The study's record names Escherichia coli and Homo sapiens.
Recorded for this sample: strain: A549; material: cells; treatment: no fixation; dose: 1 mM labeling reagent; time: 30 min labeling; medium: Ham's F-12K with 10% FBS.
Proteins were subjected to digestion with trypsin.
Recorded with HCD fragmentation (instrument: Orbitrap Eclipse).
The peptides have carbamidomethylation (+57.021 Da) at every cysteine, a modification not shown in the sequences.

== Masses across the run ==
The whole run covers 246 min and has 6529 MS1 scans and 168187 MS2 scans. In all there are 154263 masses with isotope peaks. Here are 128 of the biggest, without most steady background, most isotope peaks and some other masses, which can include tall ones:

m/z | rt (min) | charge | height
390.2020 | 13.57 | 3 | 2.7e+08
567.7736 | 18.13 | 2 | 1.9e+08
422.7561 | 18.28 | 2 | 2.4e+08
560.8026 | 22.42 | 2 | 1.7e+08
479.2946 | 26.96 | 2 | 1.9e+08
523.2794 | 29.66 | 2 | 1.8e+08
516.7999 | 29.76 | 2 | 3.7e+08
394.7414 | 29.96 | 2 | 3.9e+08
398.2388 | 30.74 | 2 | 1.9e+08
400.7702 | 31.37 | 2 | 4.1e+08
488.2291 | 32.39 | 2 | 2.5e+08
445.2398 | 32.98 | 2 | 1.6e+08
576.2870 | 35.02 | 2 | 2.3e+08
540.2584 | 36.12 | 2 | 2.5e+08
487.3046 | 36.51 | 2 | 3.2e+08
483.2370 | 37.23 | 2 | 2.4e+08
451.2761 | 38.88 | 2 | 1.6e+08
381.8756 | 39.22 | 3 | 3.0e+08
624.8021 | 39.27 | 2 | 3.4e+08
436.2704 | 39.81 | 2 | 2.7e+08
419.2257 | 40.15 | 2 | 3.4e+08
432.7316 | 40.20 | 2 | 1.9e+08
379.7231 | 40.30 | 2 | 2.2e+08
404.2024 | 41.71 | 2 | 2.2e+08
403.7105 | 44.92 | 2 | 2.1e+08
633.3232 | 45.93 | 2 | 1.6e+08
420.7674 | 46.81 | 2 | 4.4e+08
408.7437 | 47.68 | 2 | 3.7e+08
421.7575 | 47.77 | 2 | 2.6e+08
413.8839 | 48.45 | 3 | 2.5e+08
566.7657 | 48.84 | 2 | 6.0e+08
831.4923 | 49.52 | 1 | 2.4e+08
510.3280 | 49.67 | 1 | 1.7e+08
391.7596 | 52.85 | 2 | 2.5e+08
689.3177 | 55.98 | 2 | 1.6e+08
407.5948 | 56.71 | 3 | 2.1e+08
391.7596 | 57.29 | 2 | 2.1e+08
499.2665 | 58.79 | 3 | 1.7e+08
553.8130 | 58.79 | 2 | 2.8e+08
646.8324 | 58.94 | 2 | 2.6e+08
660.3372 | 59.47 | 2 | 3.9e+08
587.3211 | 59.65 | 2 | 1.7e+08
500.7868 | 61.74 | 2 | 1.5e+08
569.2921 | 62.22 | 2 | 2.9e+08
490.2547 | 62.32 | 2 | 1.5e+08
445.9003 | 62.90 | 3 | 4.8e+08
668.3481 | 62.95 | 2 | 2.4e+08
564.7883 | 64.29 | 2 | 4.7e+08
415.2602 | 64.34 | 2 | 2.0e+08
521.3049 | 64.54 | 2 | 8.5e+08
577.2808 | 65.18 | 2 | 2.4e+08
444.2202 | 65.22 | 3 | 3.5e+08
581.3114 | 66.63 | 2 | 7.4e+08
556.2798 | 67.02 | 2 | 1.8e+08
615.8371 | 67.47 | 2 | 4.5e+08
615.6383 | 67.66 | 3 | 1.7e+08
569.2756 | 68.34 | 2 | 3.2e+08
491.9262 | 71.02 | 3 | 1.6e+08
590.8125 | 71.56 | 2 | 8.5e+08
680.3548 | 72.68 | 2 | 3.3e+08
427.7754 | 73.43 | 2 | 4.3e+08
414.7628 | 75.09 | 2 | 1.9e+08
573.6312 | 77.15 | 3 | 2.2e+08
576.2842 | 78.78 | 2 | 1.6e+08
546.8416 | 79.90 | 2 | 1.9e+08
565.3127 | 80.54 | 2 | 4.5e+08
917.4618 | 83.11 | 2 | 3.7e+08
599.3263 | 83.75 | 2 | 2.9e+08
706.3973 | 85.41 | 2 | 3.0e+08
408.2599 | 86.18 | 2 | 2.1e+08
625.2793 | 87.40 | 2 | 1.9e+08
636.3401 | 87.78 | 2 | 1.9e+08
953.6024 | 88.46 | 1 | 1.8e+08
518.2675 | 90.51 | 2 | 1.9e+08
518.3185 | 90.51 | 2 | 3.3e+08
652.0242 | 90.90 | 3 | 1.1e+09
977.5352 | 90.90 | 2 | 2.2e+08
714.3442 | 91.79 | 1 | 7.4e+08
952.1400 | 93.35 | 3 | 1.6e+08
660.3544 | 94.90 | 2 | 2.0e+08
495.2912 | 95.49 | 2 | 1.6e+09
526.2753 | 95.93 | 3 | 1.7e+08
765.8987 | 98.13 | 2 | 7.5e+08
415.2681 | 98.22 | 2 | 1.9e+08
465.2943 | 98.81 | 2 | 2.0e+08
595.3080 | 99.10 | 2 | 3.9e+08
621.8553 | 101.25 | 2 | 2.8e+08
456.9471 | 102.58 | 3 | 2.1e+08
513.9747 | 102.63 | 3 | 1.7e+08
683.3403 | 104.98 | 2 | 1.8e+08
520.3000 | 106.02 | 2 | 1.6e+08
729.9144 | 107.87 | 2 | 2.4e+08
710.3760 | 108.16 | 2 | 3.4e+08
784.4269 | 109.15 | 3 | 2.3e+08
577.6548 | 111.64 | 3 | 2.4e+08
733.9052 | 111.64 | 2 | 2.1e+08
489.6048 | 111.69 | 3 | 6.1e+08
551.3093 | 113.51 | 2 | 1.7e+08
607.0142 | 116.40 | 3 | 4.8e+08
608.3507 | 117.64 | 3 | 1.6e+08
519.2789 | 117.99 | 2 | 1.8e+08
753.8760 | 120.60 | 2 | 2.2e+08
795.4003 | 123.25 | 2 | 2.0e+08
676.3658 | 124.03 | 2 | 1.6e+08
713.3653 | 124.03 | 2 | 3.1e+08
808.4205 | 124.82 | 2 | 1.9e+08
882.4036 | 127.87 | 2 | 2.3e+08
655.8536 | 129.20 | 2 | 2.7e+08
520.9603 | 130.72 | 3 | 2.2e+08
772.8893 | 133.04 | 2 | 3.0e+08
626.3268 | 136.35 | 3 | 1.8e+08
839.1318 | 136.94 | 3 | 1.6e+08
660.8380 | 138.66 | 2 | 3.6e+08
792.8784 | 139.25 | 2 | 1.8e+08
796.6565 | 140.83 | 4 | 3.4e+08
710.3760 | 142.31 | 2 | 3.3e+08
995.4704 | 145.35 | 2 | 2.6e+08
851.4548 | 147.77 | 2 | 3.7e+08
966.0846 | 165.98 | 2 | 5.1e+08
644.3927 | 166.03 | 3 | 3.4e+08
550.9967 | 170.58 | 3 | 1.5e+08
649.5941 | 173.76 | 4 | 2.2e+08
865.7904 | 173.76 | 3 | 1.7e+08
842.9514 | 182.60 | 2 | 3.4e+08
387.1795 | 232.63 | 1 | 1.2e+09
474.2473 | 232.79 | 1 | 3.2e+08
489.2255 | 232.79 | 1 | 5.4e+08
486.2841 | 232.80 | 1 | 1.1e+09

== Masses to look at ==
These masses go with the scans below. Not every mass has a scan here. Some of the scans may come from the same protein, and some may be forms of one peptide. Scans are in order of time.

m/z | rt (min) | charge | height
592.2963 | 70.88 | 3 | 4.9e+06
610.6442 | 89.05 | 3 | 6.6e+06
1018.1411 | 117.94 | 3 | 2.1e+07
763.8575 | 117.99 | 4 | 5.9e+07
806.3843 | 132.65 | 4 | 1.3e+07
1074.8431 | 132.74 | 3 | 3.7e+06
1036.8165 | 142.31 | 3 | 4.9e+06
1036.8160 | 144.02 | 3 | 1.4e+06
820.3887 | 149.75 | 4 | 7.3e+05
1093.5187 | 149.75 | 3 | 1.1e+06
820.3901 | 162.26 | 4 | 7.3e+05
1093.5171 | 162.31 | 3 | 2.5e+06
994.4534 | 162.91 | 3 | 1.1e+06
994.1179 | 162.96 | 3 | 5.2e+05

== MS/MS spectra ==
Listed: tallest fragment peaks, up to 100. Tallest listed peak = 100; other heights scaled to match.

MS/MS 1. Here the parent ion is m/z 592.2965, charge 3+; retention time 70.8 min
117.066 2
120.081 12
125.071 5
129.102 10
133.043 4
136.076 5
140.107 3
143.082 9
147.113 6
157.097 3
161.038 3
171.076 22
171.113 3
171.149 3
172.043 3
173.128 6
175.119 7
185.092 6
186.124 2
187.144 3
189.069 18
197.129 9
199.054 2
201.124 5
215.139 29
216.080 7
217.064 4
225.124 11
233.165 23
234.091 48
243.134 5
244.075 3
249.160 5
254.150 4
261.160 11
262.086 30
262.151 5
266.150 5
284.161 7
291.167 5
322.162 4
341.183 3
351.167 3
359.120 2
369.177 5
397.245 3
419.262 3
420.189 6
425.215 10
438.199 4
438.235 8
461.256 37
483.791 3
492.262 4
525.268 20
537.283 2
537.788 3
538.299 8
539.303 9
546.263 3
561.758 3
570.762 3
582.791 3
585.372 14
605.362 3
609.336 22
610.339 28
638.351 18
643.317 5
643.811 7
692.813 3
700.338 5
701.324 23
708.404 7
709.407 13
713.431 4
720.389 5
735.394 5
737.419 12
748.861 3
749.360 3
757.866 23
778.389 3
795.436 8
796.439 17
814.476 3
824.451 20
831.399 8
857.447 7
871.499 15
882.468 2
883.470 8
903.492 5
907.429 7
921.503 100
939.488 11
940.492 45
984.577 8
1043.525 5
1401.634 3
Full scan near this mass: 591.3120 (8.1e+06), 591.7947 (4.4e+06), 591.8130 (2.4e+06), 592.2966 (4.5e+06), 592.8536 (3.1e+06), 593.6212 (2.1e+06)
Best candidate: IFIN(+0.98)NEWHDSVSGKK 85% / other 15%
Identified fragments: a2 = 233.165, y12^2+ = 701.324, y13^2+ = 757.866, immonium F = 120.081, b2 = 261.160, y1-H2O = 129.102, y14^2+ = 831.399, y8 = 857.447, y11^2+ = 643.811, y1 = 147.113, y7 = 720.389, y9 = 1043.525, y12 = 1401.634, y6 = 605.362, y12-NH3^2+ = 692.813, y13-NH3^2+ = 749.360, y13-H2O^2+ = 748.861, y4 = 419.262

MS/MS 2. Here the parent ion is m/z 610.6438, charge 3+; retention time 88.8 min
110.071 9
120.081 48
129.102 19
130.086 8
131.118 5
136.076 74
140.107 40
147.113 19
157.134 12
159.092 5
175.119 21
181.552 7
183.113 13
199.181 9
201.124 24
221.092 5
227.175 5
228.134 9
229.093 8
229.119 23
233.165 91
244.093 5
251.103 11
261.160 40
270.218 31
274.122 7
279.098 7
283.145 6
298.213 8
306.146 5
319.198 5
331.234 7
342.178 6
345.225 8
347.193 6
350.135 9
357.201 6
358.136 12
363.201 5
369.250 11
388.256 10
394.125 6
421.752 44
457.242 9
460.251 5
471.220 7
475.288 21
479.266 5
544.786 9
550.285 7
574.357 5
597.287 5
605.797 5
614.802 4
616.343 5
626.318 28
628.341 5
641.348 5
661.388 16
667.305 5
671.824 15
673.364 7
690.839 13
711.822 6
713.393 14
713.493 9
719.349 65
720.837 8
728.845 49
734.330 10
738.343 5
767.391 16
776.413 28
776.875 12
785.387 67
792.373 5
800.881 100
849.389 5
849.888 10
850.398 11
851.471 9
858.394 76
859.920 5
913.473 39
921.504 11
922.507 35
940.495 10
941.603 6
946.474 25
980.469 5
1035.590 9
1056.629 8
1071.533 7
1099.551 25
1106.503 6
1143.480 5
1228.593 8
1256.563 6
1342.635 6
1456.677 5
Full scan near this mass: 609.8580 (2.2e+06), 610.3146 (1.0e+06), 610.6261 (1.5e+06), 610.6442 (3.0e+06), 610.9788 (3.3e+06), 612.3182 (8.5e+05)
Relative to scan 1, this peptide measures about 55.04 Da heavier. Shared peaks include that scan's b2 and y1. Moved by the same mass, divided by the ion's charge: that scan's y12 to 1456.677, y12^2+ to 728.845, y13^2+ to 785.387.
Best candidate: IFINNEWHDSVSGK(+56.03)K 90%
Identified fragments: a2 = 233.165, y13^2+ = 785.387, y12^2+ = 728.845, immonium F = 120.081, b2 = 261.160, y8 = 913.473, y7 = 776.413, y9 = 1099.551, y4 = 475.288, y1 = 147.113, y1-H2O = 129.102, y6 = 661.388, y11^2+ = 671.824, int. NNE = 358.136, y13-NH3^2+ = 776.875, y3 = 388.256, y8^2+ = 457.242, immonium H = 110.071, y1-NH3 = 130.086, y10 = 1228.593, y9^2+ = 550.285, y2 = 331.234, int. INNE = 471.220, b10 = 1256.563, int. INN = 342.178, y11 = 1342.635, y5 = 574.357, y12 = 1456.677, immonium W = 159.092, y10-H2O^2+ = 605.797, y10^2+ = 614.802

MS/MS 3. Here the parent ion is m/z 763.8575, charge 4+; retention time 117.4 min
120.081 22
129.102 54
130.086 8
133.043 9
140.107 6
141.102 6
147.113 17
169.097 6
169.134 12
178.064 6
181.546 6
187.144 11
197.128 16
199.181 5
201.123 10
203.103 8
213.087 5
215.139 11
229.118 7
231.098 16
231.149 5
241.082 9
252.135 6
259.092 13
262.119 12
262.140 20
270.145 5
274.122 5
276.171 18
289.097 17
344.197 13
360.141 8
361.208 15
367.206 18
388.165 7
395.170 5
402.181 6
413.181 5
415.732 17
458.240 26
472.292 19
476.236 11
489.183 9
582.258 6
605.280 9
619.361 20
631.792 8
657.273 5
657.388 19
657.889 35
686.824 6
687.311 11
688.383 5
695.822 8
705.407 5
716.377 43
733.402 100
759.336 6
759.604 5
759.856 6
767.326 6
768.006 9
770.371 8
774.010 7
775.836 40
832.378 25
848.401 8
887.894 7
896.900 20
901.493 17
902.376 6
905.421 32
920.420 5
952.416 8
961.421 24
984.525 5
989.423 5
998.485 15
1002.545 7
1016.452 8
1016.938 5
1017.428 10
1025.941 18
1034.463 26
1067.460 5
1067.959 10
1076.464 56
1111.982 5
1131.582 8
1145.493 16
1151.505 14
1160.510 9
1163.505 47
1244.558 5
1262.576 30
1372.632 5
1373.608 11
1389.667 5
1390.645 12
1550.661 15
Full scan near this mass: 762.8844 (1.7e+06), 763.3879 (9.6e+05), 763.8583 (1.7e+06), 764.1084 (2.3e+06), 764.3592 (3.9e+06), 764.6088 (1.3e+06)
Best candidate: KFPVFNPATEEELCQVEEGDKEDVDK 99%
Identified fragments: b6 = 733.402, y18^2+ = 1076.464, y1-H2O = 129.102, y10 = 1163.505, b6-NH3 = 716.377, y13^2+ = 775.836, y8 = 905.421, y11 = 1262.576, int. PVFN = 458.240, y9 = 1034.463, y14^2+ = 832.378, y16^2+ = 961.421, immonium F = 120.081, b5 = 619.361, y15^2+ = 896.900, y2 = 262.140, b4 = 472.292, y17^2+ = 1025.941, b2 = 276.171, b6^2+ = 367.206, int. CQ = 289.097, b8 = 901.493, b7^2+ = 415.732, y1 = 147.113, y10-H2O = 1145.493, int. PV = 197.128, int. TE = 231.098, y13 = 1550.661, y3 = 361.208, int. FPV = 344.197, int. EE = 259.092, int. PV-CO = 169.134, y12 = 1390.645, int. FN = 262.119, y12-NH3 = 1373.608, y4 = 476.236, y12-NH3^2+ = 687.311, y18-NH3^2+ = 1067.959, int. VE-CO = 201.123, y5 = 605.280, int. EE-H2O = 241.082, immonium C(cam) = 133.043, int. TEEE = 489.183, int. TE-CO = 203.103, y7 = 848.401, y9-H2O = 1016.452, y16-H2O^2+ = 952.416, y11^2+ = 631.792, b10 = 1131.582, y12^2+ = 695.822, int. TEE = 360.141, y1-NH3 = 130.086, int. CQV = 388.165, int. VE = 229.118, b9 = 1002.545, y20^3+ = 774.010, y15-H2O^2+ = 887.894, int. PA = 169.097, int. LCQ = 402.181, int. PAT-H2O = 252.135, int. PA-CO = 141.102, precursor-NH3^4+ 13C = 759.856, b12-NH3^2+ = 686.824, y13-NH3^2+ = 767.326, y10^2+ = 582.258, int. PAT = 270.145, b12-NH3 = 1372.632, b12 = 1389.667, b9-H2O = 984.525, y19^2+ = 1111.982, y18-H2O^2+ = 1067.460, int. PATEEE = 657.273, precursor-NH3^4+ = 759.604, a6 = 705.407, int. LC = 274.122, int. TE-H2O = 213.087, y11-H2O = 1244.558, y17-H2O^2+ = 1016.938

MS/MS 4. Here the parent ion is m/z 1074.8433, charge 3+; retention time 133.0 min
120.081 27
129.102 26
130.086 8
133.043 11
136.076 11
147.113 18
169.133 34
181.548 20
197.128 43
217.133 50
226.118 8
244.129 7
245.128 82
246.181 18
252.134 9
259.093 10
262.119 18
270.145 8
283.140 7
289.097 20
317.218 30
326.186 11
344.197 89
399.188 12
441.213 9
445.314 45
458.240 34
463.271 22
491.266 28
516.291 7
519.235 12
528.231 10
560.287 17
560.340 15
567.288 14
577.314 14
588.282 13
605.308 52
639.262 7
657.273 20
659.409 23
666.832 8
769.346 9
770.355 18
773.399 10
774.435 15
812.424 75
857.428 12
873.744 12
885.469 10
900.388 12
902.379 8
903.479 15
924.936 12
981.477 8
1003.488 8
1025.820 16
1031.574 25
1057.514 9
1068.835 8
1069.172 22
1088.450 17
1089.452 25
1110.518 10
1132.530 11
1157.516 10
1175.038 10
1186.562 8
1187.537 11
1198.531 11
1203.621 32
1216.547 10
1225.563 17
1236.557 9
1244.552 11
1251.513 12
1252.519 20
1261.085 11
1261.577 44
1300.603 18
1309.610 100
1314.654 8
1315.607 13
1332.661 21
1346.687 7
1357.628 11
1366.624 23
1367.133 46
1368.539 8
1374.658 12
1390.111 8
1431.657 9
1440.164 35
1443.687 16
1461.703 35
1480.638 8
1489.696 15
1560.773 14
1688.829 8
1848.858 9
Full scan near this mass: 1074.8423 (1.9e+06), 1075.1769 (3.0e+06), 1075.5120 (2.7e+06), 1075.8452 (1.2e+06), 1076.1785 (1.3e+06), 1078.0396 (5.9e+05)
Best candidate: FPVFNPATEEELCQVEEGDKEDVDKAVK 99%
Identified fragments: y23^2+ = 1309.610, b3 = 344.197, b2 = 245.128, b5 = 605.308, a2 = 217.133, y24^2+ 13C = 1367.133, y4 = 445.314, b11 = 1261.577, int. PV = 197.128, y13 = 1461.703, y25^2+ = 1440.164, int. PVFN = 458.240, int. PV-CO = 169.133, y11 = 1203.621, y3 = 317.218, b4 = 491.266, immonium F = 120.081, y1-H2O = 129.102, y9 = 1031.574, y24^2+ = 1366.624, y6 = 659.409, a4 = 463.271, precursor-NH3^3+ = 1069.172, y12 = 1332.661, int. PATEEE = 657.273, int. CQ = 289.097, y23-H2O^2+ = 1300.603, int. FN = 262.119, y1 = 147.113, y2 = 246.181, y21^2+ = 1225.563, y27^3+ = 1025.820, y13-H2O = 1443.687, y26^2+ = 1489.696, y5 = 560.340, y7 = 774.435, y8 = 903.479, a5 = 577.314, y14 = 1560.773, b5-NH3 = 588.282, b12 = 1374.658, y16^2+ = 924.936, int. PATE = 399.188, b10 = 1132.530, b12-NH3 = 1357.628, b3-H2O = 326.186, b11-NH3 = 1244.552, y22^2+ = 1261.085, immonium C(cam) = 133.043, int. PATEE = 528.231, int. EE = 259.093, y19^2+ = 1110.518, y20^2+ = 1175.038, b7 = 773.399, y8-H2O = 885.469, y25-NH3^2+ = 1431.657, y16 = 1848.858, int. PAT-H2O = 252.134, y17^2+ = 981.477, b9 = 1003.488, int. PAT = 270.145, y12-H2O = 1314.654, y1-NH3 = 130.086, precursor-H2O^3+ = 1068.835, y15 = 1688.829, y12^2+ = 666.832, int. DK = 244.129, y9^2+ = 516.291, int. NPA = 283.140
Likely interfering peptide: SMGYDDLDYGMMSDYGTAR [z=2] - y5 = 567.288, y7 = 769.346, y8 = 900.388, y10 = 1088.450, y11 = 1251.513

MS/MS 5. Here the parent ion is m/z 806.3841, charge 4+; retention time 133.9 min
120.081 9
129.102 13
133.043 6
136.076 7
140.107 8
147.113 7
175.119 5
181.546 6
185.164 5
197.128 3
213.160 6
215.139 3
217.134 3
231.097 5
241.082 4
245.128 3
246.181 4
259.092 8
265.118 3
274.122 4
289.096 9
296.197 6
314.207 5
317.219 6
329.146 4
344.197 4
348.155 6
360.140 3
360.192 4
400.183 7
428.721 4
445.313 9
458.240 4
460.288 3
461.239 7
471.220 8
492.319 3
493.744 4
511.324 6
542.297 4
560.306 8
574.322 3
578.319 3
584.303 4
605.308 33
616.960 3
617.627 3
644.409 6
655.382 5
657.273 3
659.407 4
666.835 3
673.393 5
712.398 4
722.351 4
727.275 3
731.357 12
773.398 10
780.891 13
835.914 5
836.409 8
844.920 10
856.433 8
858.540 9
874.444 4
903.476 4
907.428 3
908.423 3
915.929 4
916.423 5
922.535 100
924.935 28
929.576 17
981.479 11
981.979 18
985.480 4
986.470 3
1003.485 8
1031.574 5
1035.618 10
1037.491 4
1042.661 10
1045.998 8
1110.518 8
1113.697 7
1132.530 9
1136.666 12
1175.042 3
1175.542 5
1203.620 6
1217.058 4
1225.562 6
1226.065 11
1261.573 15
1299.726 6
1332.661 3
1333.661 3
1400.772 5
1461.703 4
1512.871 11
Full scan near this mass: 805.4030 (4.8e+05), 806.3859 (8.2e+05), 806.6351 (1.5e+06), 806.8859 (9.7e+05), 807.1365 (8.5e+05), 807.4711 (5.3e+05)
Same neutral mass as scan 4, in a different charge state. The peaks in common include that scan's y12, y12^2+, y13, y16^2+, y17^2+, y19^2+, y20^2+ and y21^2+.
Best candidate: FPVFNPATEEELCQVEEGDKEDVDKAVK 98%
Identified fragments: b5 = 605.308, y16^2+ = 924.935, y17^2+ 13C = 981.979, b11 = 1261.573, y14^2+ = 780.891, y1-H2O = 129.102, y13^2+ = 731.357, y21^2+ 13C = 1226.065, y17^2+ = 981.479, y15^2+ = 844.920, b7 = 773.398, immonium F = 120.081, y4 = 445.313, int. CQ = 289.096, b10 = 1132.530, y15-NH3^2+ = 836.409, y18^2+ = 1045.998, b8-H2O = 856.433, y19^2+ = 1110.518, int. EE = 259.092, b9 = 1003.485, y1 = 147.113, immonium C(cam) = 133.043, y21^2+ = 1225.562, y3 = 317.219, y11 = 1203.620, y15-H2O^2+ = 835.914, y20^2+ 13C = 1175.542, y16-NH3^2+ = 916.423, y9 = 1031.574, int. TE = 231.097, y6 = 659.407, y13 = 1461.703, int. LC = 274.122, y13-H2O^2+ = 722.351, int. EE-H2O = 241.082, b8 = 874.444, b9-H2O = 985.480, y8 = 903.476, int. PVFN = 458.240, y21-NH3^2+ = 1217.058, y16-H2O^2+ = 915.929, b3 = 344.197, y18-NH3^2+ = 1037.491, y2 = 246.181, b2 = 245.128, int. PV = 197.128, b9-NH3 = 986.470, int. PATEEE = 657.273, y12 13C = 1333.661, y12^2+ = 666.835, y16^3+ = 616.960, y12 = 1332.661, y20^2+ = 1175.042, int. TEE = 360.140, a2 = 217.134
Likely interfering peptide: VLTYTIPISNPLGPK [z=2] - b2 = 213.160, b3 = 314.207, y5 = 511.324, b5 = 578.319, y7 = 712.398, y9 = 922.535, y10 = 1035.618, y11 = 1136.666, y12 = 1299.726, y13 = 1400.772

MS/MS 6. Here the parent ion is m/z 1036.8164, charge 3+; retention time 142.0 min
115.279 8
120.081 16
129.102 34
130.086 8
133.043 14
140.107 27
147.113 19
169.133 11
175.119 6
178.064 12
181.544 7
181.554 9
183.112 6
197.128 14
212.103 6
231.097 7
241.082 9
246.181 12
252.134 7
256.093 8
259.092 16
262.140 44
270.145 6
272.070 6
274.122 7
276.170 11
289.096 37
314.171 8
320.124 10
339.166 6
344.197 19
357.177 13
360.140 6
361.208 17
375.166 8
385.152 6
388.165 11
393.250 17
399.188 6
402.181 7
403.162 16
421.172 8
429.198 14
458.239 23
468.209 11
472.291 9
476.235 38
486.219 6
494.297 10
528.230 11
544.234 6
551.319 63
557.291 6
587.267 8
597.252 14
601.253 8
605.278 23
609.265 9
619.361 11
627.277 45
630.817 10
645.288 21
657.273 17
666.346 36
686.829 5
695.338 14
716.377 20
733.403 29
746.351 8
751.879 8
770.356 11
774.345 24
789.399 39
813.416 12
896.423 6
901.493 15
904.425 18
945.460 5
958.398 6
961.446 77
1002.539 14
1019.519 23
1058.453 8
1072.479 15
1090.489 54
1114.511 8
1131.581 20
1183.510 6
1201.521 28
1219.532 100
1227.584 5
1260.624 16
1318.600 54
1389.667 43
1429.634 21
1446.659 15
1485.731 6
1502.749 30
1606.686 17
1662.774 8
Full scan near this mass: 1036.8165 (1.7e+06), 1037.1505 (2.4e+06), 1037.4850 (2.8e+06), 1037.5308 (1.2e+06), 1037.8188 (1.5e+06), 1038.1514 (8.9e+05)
Against scan 3, the neutral mass is about 56.03 Da heavier. The peaks in common include that scan's b9, b10, b12, y1, y2, y3, y4 and y5. Shifted by that mass: that scan's y7 to 904.425, y8 to 961.446, y9 to 1090.489, y10 to 1219.532, y11 to 1318.600.
Best candidate: KFPVFNPATEEELCQVEEGDK(+56.03)EDVDK 90%
Identified fragments: y10 = 1219.532, y8 = 961.446, y9 = 1090.489, y11 = 1318.600, y2 = 262.140, b12 = 1389.667, y6 = 789.399, y4 = 476.235, int. CQ = 289.096, y1-H2O = 129.102, b13 = 1502.749, b6 = 733.403, y10-H2O = 1201.521, int. PVFN = 458.239, y5 = 605.278, y12-NH3 = 1429.634, b10 = 1131.581, b6-NH3 = 716.377, y1 = 147.113, int. FPV = 344.197, y7 = 904.425, y13 = 1606.686, int. PATEEE = 657.273, y3 = 361.208, int. EE = 259.092, int. ELC = 403.162, immonium F = 120.081, b11 = 1260.624, b8 = 901.493, y9-H2O = 1072.479, y12 = 1446.659, b12^2+ = 695.338, int. PV = 197.128, immonium C(cam) = 133.043, b9 = 1002.539, int. DK(+56.03)E = 429.198, int. QVE = 357.177, b5 = 619.361, int. PATEE = 528.230, int. PV-CO = 169.133, int. CQV = 388.165, b2 = 276.170, b11^2+ = 630.817, int. EE-H2O = 241.082, b4 = 472.291, b13^2+ = 751.879, y5-H2O = 587.267, int. K(+56.03)E = 314.171, b14 = 1662.774, y1-NH3 = 130.086, int. PAT-H2O = 252.134, int. TE = 231.097, int. LC = 274.122, int. LCQ = 402.181, int. NP = 212.103, int. PATE = 399.188, int. TEE = 360.140, b10-H2O^2+ = 557.291, b13-NH3 = 1485.731, int. QVEE = 486.219, int. PAT = 270.145, int. ELC-H2O = 385.152, int. QVE-H2O = 339.166, b12-NH3^2+ = 686.829, b16^2+ = 945.460

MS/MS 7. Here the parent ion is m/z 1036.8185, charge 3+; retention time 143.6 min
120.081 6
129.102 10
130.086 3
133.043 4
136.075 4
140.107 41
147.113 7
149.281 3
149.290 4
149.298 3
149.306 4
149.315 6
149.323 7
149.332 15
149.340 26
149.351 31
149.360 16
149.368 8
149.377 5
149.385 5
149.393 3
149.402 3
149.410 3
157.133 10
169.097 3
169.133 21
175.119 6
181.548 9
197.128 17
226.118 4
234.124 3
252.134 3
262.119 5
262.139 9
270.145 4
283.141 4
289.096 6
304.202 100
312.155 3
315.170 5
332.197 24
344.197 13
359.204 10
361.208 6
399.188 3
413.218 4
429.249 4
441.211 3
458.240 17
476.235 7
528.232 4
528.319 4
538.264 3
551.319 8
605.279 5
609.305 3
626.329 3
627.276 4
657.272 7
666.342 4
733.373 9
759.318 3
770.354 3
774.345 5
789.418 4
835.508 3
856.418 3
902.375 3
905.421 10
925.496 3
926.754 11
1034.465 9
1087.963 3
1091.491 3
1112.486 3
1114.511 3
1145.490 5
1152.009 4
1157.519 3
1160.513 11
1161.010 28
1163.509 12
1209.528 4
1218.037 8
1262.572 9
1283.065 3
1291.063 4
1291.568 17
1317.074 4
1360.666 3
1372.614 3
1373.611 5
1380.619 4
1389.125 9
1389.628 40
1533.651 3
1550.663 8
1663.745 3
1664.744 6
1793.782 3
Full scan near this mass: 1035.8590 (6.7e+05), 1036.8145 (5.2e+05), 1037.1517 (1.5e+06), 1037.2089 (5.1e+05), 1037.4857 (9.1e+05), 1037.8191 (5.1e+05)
Same precursor as scan 6, but 2 min later. A modification may sit on another residue here, which would move the fragments between the two sites. The peaks in common include scan 6's y1, y2, y3, y4 and y5.
Best candidate: K(+56.03)FPVFNPATEEELCQVEEGDKEDVDK 90%
Identified fragments: a2 = 304.202, y20^2+ 13C = 1161.010, b2 = 332.197, int. PVFN = 458.240, int. FPV = 344.197, y10 = 1163.509, y20^2+ = 1160.513, a1 = 157.133, y8 = 905.421, y1-H2O = 129.102, y2 = 262.139, y11 = 1262.572, y6 = 733.373, y9 = 1034.465, y24^2+ = 1389.125, y13 = 1550.663, int. PATEEE = 657.272, y4 = 476.235, y1 = 147.113, immonium F = 120.081, y14 13C = 1664.744, y3 = 361.208, b2-NH3 = 315.170, y5 = 605.279, y10-H2O = 1145.490, y12-NH3 = 1373.611, b3 = 429.249, int. PATEE = 528.232, b4 = 528.319, y22^2+ = 1291.063, immonium C(cam) = 133.043, y24-NH3^2+ = 1380.619, int. NPA = 283.141, int. PAT = 270.145, y12-H2O = 1372.614, y14 = 1663.745, y1-NH3 = 130.086, int. PVFNPA = 626.329, int. PAT-H2O = 252.134, int. PATE = 399.188

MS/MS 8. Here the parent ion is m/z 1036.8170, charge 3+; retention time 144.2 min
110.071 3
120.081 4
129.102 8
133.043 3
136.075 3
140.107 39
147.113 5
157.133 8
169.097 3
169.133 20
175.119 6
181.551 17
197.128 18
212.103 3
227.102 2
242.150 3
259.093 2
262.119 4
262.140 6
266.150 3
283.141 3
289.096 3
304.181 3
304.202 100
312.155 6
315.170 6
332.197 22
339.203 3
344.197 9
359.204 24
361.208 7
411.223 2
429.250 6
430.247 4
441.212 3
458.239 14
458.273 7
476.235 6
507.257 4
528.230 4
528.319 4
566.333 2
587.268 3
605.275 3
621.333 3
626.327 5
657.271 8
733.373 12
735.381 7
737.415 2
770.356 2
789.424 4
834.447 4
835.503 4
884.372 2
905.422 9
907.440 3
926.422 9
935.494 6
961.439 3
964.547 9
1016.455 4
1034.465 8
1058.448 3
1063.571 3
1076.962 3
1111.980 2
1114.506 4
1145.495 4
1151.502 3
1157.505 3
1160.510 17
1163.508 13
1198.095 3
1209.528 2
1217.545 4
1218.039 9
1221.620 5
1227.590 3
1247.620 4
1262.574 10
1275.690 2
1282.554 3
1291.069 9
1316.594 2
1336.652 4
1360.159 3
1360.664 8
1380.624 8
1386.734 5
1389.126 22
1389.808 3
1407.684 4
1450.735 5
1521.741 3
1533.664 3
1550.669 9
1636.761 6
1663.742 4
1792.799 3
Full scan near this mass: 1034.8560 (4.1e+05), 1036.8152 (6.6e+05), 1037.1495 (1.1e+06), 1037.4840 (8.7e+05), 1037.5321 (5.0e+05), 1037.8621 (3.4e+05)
The same precursor as scan 6, but 2 min later. A modification may sit on another residue here, which would move the fragments between the two sites. Recurring here: that scan's y1, y2, y3, y4 and y5.
Best candidate: K(+56.03)FPVFNPATEEELCQVEEGDKEDVDK 90%
Identified fragments: a2 = 304.202, b2 = 332.197, y24^2+ = 1389.126, int. PV-CO = 169.133, int. PV = 197.128, y20^2+ = 1160.510, int. PVFN = 458.239, y10 = 1163.508, y6 = 733.373, y11 = 1262.574, y8 = 905.422, y22^2+ = 1291.069, y13 = 1550.669, y21^2+ 13C = 1218.039, y24^3+ = 926.422, int. FPV = 344.197, y9 = 1034.465, y24-NH3^2+ = 1380.624, a1 = 157.133, int. PATEEE = 657.271, y1-H2O = 129.102, y3 = 361.208, y4 = 476.235, y2 = 262.140, b3 = 429.250, b2-NH3 = 315.170, y1 = 147.113, int. PVFNPA = 626.327, b4 = 528.319, b6 = 789.424, int. PATEE = 528.230, y14 = 1663.742, y21^2+ = 1217.545, immonium F = 120.081, y9-H2O = 1016.455, y10-H2O = 1145.495, int. FN = 262.119, int. NP = 212.103, y20-H2O^2+ = 1151.502, y5 = 605.275, int. PA = 169.097, y22-NH3^2+ = 1282.554, int. CQ = 289.096, y15 = 1792.799, immonium C(cam) = 133.043, y5-H2O = 587.268, int. NPA = 283.141, int. EE = 259.093, y19^2+ = 1111.980

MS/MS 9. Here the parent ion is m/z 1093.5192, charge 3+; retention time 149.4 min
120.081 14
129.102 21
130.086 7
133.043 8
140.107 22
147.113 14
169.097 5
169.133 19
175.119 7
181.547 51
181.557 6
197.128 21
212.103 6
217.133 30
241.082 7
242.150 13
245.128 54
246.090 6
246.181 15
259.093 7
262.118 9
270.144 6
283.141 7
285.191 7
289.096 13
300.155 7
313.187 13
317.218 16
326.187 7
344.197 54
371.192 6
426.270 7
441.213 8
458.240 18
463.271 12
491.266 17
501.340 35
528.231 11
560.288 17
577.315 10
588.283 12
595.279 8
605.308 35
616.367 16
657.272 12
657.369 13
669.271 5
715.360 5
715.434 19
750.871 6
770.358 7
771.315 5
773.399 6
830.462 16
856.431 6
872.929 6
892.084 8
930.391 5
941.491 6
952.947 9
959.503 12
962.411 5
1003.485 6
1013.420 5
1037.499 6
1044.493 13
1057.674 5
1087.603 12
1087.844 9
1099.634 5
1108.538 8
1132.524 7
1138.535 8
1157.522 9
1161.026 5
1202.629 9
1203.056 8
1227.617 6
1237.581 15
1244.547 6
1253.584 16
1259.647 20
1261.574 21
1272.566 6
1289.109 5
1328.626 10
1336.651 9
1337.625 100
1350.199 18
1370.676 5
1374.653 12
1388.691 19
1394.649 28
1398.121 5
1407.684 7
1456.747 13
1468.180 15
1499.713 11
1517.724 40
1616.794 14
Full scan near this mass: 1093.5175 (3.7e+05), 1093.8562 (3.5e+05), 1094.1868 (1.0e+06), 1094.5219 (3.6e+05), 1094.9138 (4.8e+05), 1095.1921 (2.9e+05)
Relative to scan 4, the neutral mass is about 56.03 Da heavier. Recurring here: scan 4's b7, b9, b10, b11, b12, y1, y2 and y3. Shifted by that mass: scan 4's y4 to 501.340, y5 to 616.367, y6 to 715.434, y7 to 830.462, y8 to 959.503.
Best candidate: FPVFNPATEEELCQVEEGDKEDVDK(+56.03)AVK 90%
Identified fragments: y23^2+ = 1337.625, b3 = 344.197, b2 = 245.128, y13 = 1517.724, b5 = 605.308, y4 = 501.340, a2 = 217.133, y24^2+ = 1394.649, y1-H2O = 129.102, int. PV = 197.128, b11 = 1261.574, y11 = 1259.647, y12 = 1388.691, y6 = 715.434, int. PV-CO = 169.133, int. PVFN = 458.240, b4 = 491.266, y3 = 317.218, y5 = 616.367, y21^2+ = 1253.584, y7 = 830.462, y25^2+ = 1468.180, y2 = 246.181, y1 = 147.113, immonium F = 120.081, y14 = 1616.794, int. CQ = 289.096, y27^3+ = 1044.493, y9 = 1087.603, y8 = 959.503, b5-NH3 = 588.283, b12 = 1374.653, int. PATEEE = 657.272, a4 = 463.271, int. PATEE = 528.231, y13-H2O = 1499.713, a5 = 577.315, y23-H2O^2+ = 1328.626, precursor-NH3^3+ = 1087.844, y10 = 1202.629, int. FN = 262.118, y16^2+ = 952.947, y20^2+ = 1203.056, y19^2+ = 1138.535, immonium C(cam) = 133.043, b3-H2O = 326.187, int. EE-H2O = 241.082, int. EE = 259.093, y1-NH3 = 130.086, int. NPA = 283.141, b10 = 1132.524, int. DK(+56.03) = 300.155, int. NP = 212.103, int. PAT = 270.144, b11-NH3 = 1244.547, y8-H2O = 941.491, b9 = 1003.485, y15^2+ = 872.929, b8-H2O = 856.431, b7 = 773.399, int. DK(+56.03)A = 371.192, y12-H2O = 1370.676, int. PA = 169.097

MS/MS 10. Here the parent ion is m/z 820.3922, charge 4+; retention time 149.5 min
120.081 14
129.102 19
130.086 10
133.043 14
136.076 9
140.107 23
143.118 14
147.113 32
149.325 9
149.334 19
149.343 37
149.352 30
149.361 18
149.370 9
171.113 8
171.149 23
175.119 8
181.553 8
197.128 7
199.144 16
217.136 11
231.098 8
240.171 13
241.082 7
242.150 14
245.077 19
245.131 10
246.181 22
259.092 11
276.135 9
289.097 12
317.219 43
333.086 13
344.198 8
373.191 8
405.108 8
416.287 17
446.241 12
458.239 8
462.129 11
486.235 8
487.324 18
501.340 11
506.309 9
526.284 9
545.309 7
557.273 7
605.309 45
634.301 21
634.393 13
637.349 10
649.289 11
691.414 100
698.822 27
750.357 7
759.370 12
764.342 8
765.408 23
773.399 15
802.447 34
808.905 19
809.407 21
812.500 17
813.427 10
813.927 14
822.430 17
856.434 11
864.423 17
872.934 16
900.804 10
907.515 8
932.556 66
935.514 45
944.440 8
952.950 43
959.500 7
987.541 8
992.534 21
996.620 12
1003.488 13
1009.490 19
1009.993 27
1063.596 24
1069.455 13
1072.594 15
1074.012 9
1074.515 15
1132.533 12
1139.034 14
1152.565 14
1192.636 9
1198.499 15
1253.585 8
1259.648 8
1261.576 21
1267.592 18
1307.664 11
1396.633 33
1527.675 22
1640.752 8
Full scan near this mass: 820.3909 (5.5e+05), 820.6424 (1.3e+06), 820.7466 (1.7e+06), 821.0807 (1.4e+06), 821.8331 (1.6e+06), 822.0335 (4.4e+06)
The same neutral mass as scan 9, in a different charge state and at about the same time. Recurring here: scan 9's y2, y3, y4, y8, y11, y15^2+, y16^2+ and y21^2+.
Best candidate: FPVFNPATEEELCQVEEGDKEDVDK(+56.03)AVK 90%
Identified fragments: b5 = 605.309, y3 = 317.219, y16^2+ = 952.950, y1 = 147.113, y17^2+ 13C = 1009.993, y2 = 246.181, y14^2+ 13C = 809.407, b11 = 1261.576, y17^2+ = 1009.490, y14^2+ = 808.905, y1-H2O = 129.102, y15-NH3^2+ = 864.423, y15^2+ = 872.934, b7 = 773.399, y18^2+ 13C = 1074.515, immonium C(cam) = 133.043, immonium F = 120.081, b9 = 1003.488, b10 = 1132.533, y13^2+ = 759.370, b8-H2O = 856.434, y4 = 501.340, a2 = 217.136, b2 = 245.131, y1-NH3 = 130.086, y18^2+ = 1074.012, y21^2+ = 1253.585, b3 = 344.198, y11 = 1259.648, y16-NH3^2+ = 944.440, int. PVFN = 458.239, y8 = 959.500

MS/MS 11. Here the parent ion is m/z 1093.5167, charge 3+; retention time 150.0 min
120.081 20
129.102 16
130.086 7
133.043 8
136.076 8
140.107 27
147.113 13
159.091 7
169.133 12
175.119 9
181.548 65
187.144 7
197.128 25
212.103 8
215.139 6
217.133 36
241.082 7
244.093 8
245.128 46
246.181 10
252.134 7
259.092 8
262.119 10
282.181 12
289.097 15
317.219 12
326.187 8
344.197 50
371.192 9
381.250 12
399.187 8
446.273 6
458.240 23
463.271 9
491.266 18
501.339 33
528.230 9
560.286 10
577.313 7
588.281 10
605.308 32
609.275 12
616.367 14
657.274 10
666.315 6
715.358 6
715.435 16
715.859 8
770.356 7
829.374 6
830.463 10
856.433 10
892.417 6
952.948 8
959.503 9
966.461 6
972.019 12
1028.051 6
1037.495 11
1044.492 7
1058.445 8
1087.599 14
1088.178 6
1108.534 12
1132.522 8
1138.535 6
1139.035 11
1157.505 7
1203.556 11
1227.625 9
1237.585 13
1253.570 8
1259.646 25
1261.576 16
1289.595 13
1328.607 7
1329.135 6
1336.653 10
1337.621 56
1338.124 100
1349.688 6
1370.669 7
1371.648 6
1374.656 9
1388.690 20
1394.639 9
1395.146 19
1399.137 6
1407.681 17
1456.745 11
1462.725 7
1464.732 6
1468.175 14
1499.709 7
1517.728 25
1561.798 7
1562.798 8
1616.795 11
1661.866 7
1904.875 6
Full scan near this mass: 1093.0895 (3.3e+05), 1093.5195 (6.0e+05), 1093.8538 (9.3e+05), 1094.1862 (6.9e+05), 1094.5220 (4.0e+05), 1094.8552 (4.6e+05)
The same precursor as scan 9. The peaks in common include that scan's y14, y16^2+, y19^2+, y21^2+, y23^2+, y24^2+, y25^2+ and y27^3+.
Best candidate: FPVFNPATEEELCQVEEGDKEDVDK(+56.03)AVK 90%
Identified fragments: y23^2+ 13C = 1338.124, y23^2+ = 1337.621, b3 = 344.197, b2 = 245.128, a2 = 217.133, y4 = 501.339, b5 = 605.308, y11 = 1259.646, int. PV = 197.128, y13 = 1517.728, int. PVFN = 458.240, immonium F = 120.081, y12 = 1388.690, y24^2+ 13C = 1395.146, b4 = 491.266, y6 = 715.435, b11 = 1261.576, y1-H2O = 129.102, int. CQ = 289.097, y5 = 616.367, y9 = 1087.599, y25^2+ = 1468.175, y1 = 147.113, int. PV-CO = 169.133, y3 = 317.219, y19^2+ 13C = 1139.035, y14 = 1616.795, y2 = 246.181, b5-NH3 = 588.281, b8-H2O = 856.433, y7 = 830.463, int. FN = 262.119, int. PATEEE = 657.274, int. DK(+56.03)A = 371.192, a4 = 463.271, int. PATEE = 528.230, y8 = 959.503, y24^2+ = 1394.639, b12 = 1374.656, int. EE = 259.092, y16^2+ = 952.948, y21^2+ = 1253.570, immonium C(cam) = 133.043, b10 = 1132.522, b3-H2O = 326.187, int. PATE = 399.187, int. NP = 212.103, y13-H2O = 1499.709, y1-NH3 = 130.086, y27^3+ = 1044.492, a5 = 577.313, int. EE-H2O = 241.082, y12-H2O = 1370.669, y23-H2O^2+ = 1328.607, y19^2+ = 1138.535, y16 = 1904.875

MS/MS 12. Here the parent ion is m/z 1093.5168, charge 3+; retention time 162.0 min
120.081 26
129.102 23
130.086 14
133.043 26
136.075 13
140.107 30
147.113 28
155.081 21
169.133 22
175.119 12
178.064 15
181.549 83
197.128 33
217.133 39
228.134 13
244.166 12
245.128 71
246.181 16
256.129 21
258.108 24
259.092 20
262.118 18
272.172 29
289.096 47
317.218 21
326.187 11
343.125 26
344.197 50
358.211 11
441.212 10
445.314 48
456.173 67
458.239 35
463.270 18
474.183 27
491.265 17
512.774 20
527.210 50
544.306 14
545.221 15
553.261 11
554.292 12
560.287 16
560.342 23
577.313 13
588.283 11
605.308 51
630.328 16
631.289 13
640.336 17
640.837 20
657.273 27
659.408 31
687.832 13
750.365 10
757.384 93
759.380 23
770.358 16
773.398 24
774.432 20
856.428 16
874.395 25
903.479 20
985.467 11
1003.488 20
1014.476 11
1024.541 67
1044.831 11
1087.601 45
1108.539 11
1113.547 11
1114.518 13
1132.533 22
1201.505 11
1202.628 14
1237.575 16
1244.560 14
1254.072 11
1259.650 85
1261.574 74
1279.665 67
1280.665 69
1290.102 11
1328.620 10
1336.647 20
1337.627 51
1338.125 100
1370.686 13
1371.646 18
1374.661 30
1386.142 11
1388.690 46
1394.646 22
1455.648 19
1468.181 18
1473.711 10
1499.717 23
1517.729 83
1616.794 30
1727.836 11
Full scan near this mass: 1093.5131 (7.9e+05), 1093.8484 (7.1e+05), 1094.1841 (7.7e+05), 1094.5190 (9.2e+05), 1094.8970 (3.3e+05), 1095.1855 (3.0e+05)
The same precursor as scan 11, but 12 min later. A modification may sit on another residue here, which would move the fragments between the two sites. The peaks in common include that scan's y9, y11, y12, y13, y14, y23^2+, y24^2+ and y25^2+.
Best candidate: FPVFNPATEEELCQVEEGDK(+56.03)EDVDKAVK 50% / PFVFNPATEEELCQVEEGDK(+56.03)EDVDKAVK 35% / other 15%
The peaks leave doubt about the order of one residue pair.
Identified fragments (top candidate): y23^2+ 13C = 1338.125, y11 = 1259.650, y13 = 1517.729, b11 = 1261.574, b2 = 245.128, b5 = 605.308, y23^2+ = 1337.627, b3 = 344.197, y4 = 445.314, int. CQ = 289.096, y12 = 1388.690, y9 = 1087.601, a2 = 217.133, int. PVFN = 458.239, int. PV = 197.128, y6 = 659.408, y14 = 1616.794, b12 = 1374.661, y1 = 147.113, int. PATEEE = 657.273, immonium C(cam) = 133.043, immonium F = 120.081, b7 = 773.398, y5 = 560.342, y13-H2O = 1499.717, y1-H2O = 129.102, b10 = 1132.533, y24^2+ = 1394.646, int. PV-CO = 169.133, y3 = 317.218, y7 = 774.432, b9 = 1003.488, int. EE = 259.092, y8 = 903.479, int. FN = 262.118, a4 = 463.270, y25^2+ = 1468.181, b4 = 491.265, y11^2+ = 630.328, b8-H2O = 856.428, y2 = 246.181, y10 = 1202.628, y1-NH3 = 130.086, y9^2+ = 544.306, b10-H2O = 1114.518, int. QV = 228.134, y12-H2O = 1370.686, a5 = 577.313, y24-NH3^2+ = 1386.142, b3-H2O = 326.187, b5-NH3 = 588.283, y15-NH3 = 1727.836, y13-H2O^2+ = 750.365, y23-H2O^2+ = 1328.620

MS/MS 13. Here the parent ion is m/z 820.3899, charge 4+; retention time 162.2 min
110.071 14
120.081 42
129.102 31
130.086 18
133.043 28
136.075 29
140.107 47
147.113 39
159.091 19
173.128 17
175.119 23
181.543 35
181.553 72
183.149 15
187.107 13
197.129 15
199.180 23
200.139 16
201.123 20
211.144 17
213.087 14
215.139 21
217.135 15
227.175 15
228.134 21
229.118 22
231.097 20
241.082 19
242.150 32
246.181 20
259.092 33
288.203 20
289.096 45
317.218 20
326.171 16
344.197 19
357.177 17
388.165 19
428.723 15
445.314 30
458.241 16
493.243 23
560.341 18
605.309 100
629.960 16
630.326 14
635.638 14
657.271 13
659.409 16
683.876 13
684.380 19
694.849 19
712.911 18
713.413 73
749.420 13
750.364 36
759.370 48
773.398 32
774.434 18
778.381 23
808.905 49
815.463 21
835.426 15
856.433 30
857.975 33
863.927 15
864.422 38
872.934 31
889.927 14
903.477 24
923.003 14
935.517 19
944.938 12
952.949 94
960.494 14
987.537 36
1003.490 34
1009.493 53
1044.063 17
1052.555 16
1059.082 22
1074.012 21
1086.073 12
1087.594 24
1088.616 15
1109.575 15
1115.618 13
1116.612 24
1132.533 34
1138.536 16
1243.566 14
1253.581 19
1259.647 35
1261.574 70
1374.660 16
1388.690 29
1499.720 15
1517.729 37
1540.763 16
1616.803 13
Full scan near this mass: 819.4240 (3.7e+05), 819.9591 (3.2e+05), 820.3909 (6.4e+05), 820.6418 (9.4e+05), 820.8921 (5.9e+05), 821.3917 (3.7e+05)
The same neutral mass as scan 11, at another charge, but 12 min later. A modification may sit on another residue here, which would move the fragments between the two sites. The peaks in common include that scan's y9, y11, y12, y13, y14, y16^2+, y19^2+ and y21^2+.
Best candidate: FPVFNPATEEELCQVEEGDK(+56.03)EDVDKAVK 85% / other 15%
Identified fragments: b5 = 605.309, y16^2+ = 952.949, b11 = 1261.574, y17^2+ = 1009.493, y14^2+ = 808.905, y13^2+ = 759.370, int. CQ = 289.096, immonium F = 120.081, y1 = 147.113, y15-NH3^2+ = 864.422, y13 = 1517.729, y13-H2O^2+ = 750.364, y11 = 1259.647, b9 = 1003.490, b10 = 1132.533, int. EE = 259.092, b7 = 773.398, y15^2+ = 872.934, y1-H2O = 129.102, b8-H2O = 856.433, y4 = 445.314, y12 = 1388.690, immonium C(cam) = 133.043, y9 = 1087.594, y8 = 903.477, int. VE = 229.118, int. QV = 228.134, y18^2+ = 1074.012, y2 = 246.181, int. TE = 231.097, y3 = 317.218, int. VE-CO = 201.123, y21^2+ = 1253.581, int. EE-H2O = 241.082, y12^2+ = 694.849, int. CQV = 388.165, b3 = 344.197, y5 = 560.341, y7 = 774.434, y1-NH3 = 130.086, int. QVE = 357.177, y19^2+ = 1138.536, y6 = 659.409, b12 = 1374.660, int. KA = 200.139, int. PVFN = 458.241, int. PV = 197.129, a2 = 217.135, y15-H2O^2+ = 863.927, y13-H2O = 1499.720, y16^3+ = 635.638, b11-H2O = 1243.566, y11^2+ = 630.326, int. TE-H2O = 213.087, int. PATEEE = 657.271, y14 = 1616.803

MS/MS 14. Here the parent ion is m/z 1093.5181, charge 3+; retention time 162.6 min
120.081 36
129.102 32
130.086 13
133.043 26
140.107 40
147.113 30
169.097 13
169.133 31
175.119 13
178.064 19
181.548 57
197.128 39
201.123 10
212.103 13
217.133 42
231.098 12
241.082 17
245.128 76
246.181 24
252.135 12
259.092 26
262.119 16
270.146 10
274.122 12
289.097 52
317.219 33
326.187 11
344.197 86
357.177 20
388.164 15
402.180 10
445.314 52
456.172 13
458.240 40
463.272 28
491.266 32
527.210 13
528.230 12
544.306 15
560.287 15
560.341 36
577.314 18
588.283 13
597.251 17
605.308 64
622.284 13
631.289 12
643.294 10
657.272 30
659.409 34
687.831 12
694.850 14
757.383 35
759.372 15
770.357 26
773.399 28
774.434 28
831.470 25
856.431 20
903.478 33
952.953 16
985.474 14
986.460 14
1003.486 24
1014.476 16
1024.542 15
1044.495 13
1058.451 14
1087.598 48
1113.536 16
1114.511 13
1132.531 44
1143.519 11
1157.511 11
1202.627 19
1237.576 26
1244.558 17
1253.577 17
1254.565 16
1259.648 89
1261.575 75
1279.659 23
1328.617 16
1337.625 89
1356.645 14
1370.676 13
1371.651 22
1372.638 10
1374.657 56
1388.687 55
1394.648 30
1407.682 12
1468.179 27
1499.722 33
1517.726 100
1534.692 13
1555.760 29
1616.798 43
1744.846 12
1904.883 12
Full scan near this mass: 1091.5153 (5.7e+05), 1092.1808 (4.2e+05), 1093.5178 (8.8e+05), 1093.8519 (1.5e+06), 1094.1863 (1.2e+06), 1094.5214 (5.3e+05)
Best candidate: PFVFNPATEEELCQVEEGDK(+56.03)EDVDKAVK 65% / FPVFNPATEEELCQVEEGDK(+56.03)EDVDKAVK 5% / other 30%
The peaks leave doubt about the order of one residue pair.
Identified fragments (top candidate): y13 = 1517.726, y23^2+ = 1337.625, y11 = 1259.648, b3 = 344.197, b2 = 245.128, b11 = 1261.575, b5 = 605.308, b12 = 1374.657, y12 = 1388.687, int. CQ = 289.097, y4 = 445.314, y9 = 1087.598, b10 = 1132.531, y14 = 1616.798, a2 = 217.133, int. VFNP = 458.240, immonium F = 120.081, y5 = 560.341, y6 = 659.409, y13-H2O = 1499.722, y8 = 903.478, y3 = 317.219, b4 = 491.266, y1-H2O = 129.102, y24^2+ = 1394.648, int. PATEEE = 657.272, y1 = 147.113, b7 = 773.399, a4 = 463.272, y7 = 774.434, y25^2+ = 1468.179, immonium C(cam) = 133.043, int. EE = 259.092, y2 = 246.181, b9 = 1003.486, int. QVE = 357.177, b8-H2O = 856.431, y10 = 1202.627, a5 = 577.314, int. EE-H2O = 241.082, b11-NH3 = 1244.558, y21^2+ = 1253.577, int. FN = 262.119, y23-H2O^2+ = 1328.617, y16^2+ = 952.953, int. CQV = 388.164, y13^2+ = 759.372, y9^2+ = 544.306, y12^2+ = 694.850, b12-H2O = 1356.645, b9-H2O = 985.474, b9-NH3 = 986.460, int. PA = 169.097, y12-H2O = 1370.676, b10-H2O = 1114.511, b5-NH3 = 588.283, y1-NH3 = 130.086, int. NP = 212.103, b13 = 1534.692, int. LC = 274.122, int. PATEE = 528.230, int. PAT-H2O = 252.135, y16 = 1904.883, int. TE = 231.098, y15 = 1744.846, b3-H2O = 326.187, int. PAT = 270.146, int. LCQ = 402.180

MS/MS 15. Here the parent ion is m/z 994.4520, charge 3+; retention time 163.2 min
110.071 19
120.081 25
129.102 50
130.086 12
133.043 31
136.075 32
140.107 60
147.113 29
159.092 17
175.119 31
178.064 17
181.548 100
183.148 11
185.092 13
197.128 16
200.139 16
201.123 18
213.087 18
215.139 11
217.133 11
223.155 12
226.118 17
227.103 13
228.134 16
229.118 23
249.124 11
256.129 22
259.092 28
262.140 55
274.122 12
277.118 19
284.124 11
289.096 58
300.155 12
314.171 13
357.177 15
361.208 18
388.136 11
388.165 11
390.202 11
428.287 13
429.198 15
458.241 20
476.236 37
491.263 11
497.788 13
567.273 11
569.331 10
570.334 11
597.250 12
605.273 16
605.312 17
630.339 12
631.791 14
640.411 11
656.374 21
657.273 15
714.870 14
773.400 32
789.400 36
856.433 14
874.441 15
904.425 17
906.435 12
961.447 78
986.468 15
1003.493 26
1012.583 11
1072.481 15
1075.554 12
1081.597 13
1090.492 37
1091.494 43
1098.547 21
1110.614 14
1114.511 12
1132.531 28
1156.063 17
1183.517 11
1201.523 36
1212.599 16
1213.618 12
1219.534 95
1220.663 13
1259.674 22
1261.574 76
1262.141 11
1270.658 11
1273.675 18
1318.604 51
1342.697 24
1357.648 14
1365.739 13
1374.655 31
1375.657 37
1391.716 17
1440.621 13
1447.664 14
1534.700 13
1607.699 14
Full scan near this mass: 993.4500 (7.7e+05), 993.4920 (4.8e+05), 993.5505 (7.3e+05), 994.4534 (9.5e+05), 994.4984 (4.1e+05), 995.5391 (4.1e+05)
Best candidate: FPVFNPATEEELCQVEEGDK(+56.03)EDVDK selected as M+1 90%
Identified fragments: y10 = 1219.534, y8 = 961.447, b11 = 1261.574, y2 = 262.140, y11 = 1318.604, y1-H2O = 129.102, y9 13C = 1091.494, b12 13C = 1375.657, y4 = 476.236, y9 = 1090.492, y6 = 789.400, y10-H2O = 1201.523, b7 = 773.400, b12 = 1374.655, immonium C(cam) = 133.043, y1 = 147.113, b10 = 1132.531, b9 = 1003.493, immonium F = 120.081, int. PVFN = 458.241, y3 = 361.208, b5 = 605.312, y7 = 904.425, y5 = 605.273, int. DK(+56.03)E = 429.198, int. PATEEE = 657.273, y9-H2O = 1072.481, b8 = 874.441, b9-NH3 = 986.468, int. QVE = 357.177, b8-H2O = 856.433, b13 = 1534.700, b10-H2O = 1114.511, y1-NH3 = 130.086, int. EEE = 388.136, int. CQV = 388.165, b4 = 491.263, a2 = 217.133

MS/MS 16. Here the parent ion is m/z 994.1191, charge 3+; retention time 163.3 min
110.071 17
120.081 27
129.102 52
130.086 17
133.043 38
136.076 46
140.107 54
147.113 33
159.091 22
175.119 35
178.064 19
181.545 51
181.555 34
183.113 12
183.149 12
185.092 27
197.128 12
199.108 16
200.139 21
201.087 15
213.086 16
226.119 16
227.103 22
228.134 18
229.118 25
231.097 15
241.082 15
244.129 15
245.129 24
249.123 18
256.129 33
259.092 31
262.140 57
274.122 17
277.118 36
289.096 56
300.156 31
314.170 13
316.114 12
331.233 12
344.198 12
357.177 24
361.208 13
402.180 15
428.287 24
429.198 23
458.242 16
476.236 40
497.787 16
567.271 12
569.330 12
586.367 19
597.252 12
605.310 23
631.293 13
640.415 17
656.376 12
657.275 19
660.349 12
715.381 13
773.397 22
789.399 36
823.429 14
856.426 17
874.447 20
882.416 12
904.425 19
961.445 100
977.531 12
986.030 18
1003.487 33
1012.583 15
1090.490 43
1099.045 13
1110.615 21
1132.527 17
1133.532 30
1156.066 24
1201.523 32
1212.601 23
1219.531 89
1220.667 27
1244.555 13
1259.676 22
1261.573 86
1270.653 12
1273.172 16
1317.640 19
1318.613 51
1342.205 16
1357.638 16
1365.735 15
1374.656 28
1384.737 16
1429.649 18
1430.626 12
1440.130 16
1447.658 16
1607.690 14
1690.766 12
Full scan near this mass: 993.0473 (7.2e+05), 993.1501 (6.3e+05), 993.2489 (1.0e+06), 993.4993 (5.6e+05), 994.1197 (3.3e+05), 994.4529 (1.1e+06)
Against scan 6, the neutral mass is about 128.09 Da lighter. Recurring here: that scan's y2, y3, y4, y6, y7, y8, y9 and y10. Moved by the same mass: scan 6's b4 to 344.198 (b3 here), b6 to 605.310 (b5 here), b8 to 773.397 (b7 here), b9 to 874.447 (b8 here), b10 to 1003.487 (b9 here).
Best candidate: FPVFNPATEEELCQVEEGDK(+56.03)EDVDK 90%
Identified fragments: y8 = 961.445, y10 = 1219.531, b11 = 1261.573, y2 = 262.140, y1-H2O = 129.102, y9 = 1090.490, y4 = 476.236, immonium C(cam) = 133.043, y6 = 789.399, b9 = 1003.487, y1 = 147.113, y10-H2O = 1201.523, b12 = 1374.656, immonium F = 120.081, b2 = 245.129, int. QVE = 357.177, int. DK(+56.03)E = 429.198, b5 = 605.310, b7 = 773.397, b8 = 874.447, y7 = 904.425, int. PATEEE = 657.275, b10 = 1132.527, y1-NH3 = 130.086, b12-NH3 = 1357.638, int. PVFN = 458.242, int. LCQ = 402.180, y2-H2O = 244.129, b11-NH3 = 1244.555, y3 = 361.208, b3 = 344.198, int. EEG = 316.114

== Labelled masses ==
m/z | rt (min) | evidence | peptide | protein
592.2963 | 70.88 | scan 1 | IFIN(+0.98)NEWHDSVSGKK | ALDH1A1
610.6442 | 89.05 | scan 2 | IFINNEWHDSVSGK(+56.03)K | ALDH1A1
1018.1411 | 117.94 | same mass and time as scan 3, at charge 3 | KFPVFNPATEEELCQVEEGDKEDVDK | ALDH1A1
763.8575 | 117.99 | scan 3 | KFPVFNPATEEELCQVEEGDKEDVDK | ALDH1A1
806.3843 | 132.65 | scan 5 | FPVFNPATEEELCQVEEGDKEDVDKAVK | ALDH1A1
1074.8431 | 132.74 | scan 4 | FPVFNPATEEELCQVEEGDKEDVDKAVK | ALDH1A1
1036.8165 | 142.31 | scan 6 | KFPVFNPATEEELCQVEEGDK(+56.03)EDVDK | ALDH1A1
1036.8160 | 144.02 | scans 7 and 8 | K(+56.03)FPVFNPATEEELCQVEEGDKEDVDK | ALDH1A1
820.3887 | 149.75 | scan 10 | FPVFNPATEEELCQVEEGDKEDVDK(+56.03)AVK | ALDH1A1
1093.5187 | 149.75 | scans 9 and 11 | FPVFNPATEEELCQVEEGDKEDVDK(+56.03)AVK | ALDH1A1
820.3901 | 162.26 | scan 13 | FPVFNPATEEELCQVEEGDK(+56.03)EDVDKAVK | ALDH1A1
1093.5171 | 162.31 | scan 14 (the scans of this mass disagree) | PFVFNPATEEELCQVEEGDK(+56.03)EDVDKAVK (uncertain) | -
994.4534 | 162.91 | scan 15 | FPVFNPATEEELCQVEEGDK(+56.03)EDVDK selected as M+1 | ALDH1A1
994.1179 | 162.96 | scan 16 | FPVFNPATEEELCQVEEGDK(+56.03)EDVDK | ALDH1A1

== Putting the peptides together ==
- Scans 1, 2, 3, 4, 5, 6, 7, 8, 9, 10, 11, 13, 15 and 16: 4 peptides of Aldehyde dehydrogenase 1A1 (ALDH1A1, P00352). These scans cover residues 23-65 of its 501 residues. Scan 12 may belong here too.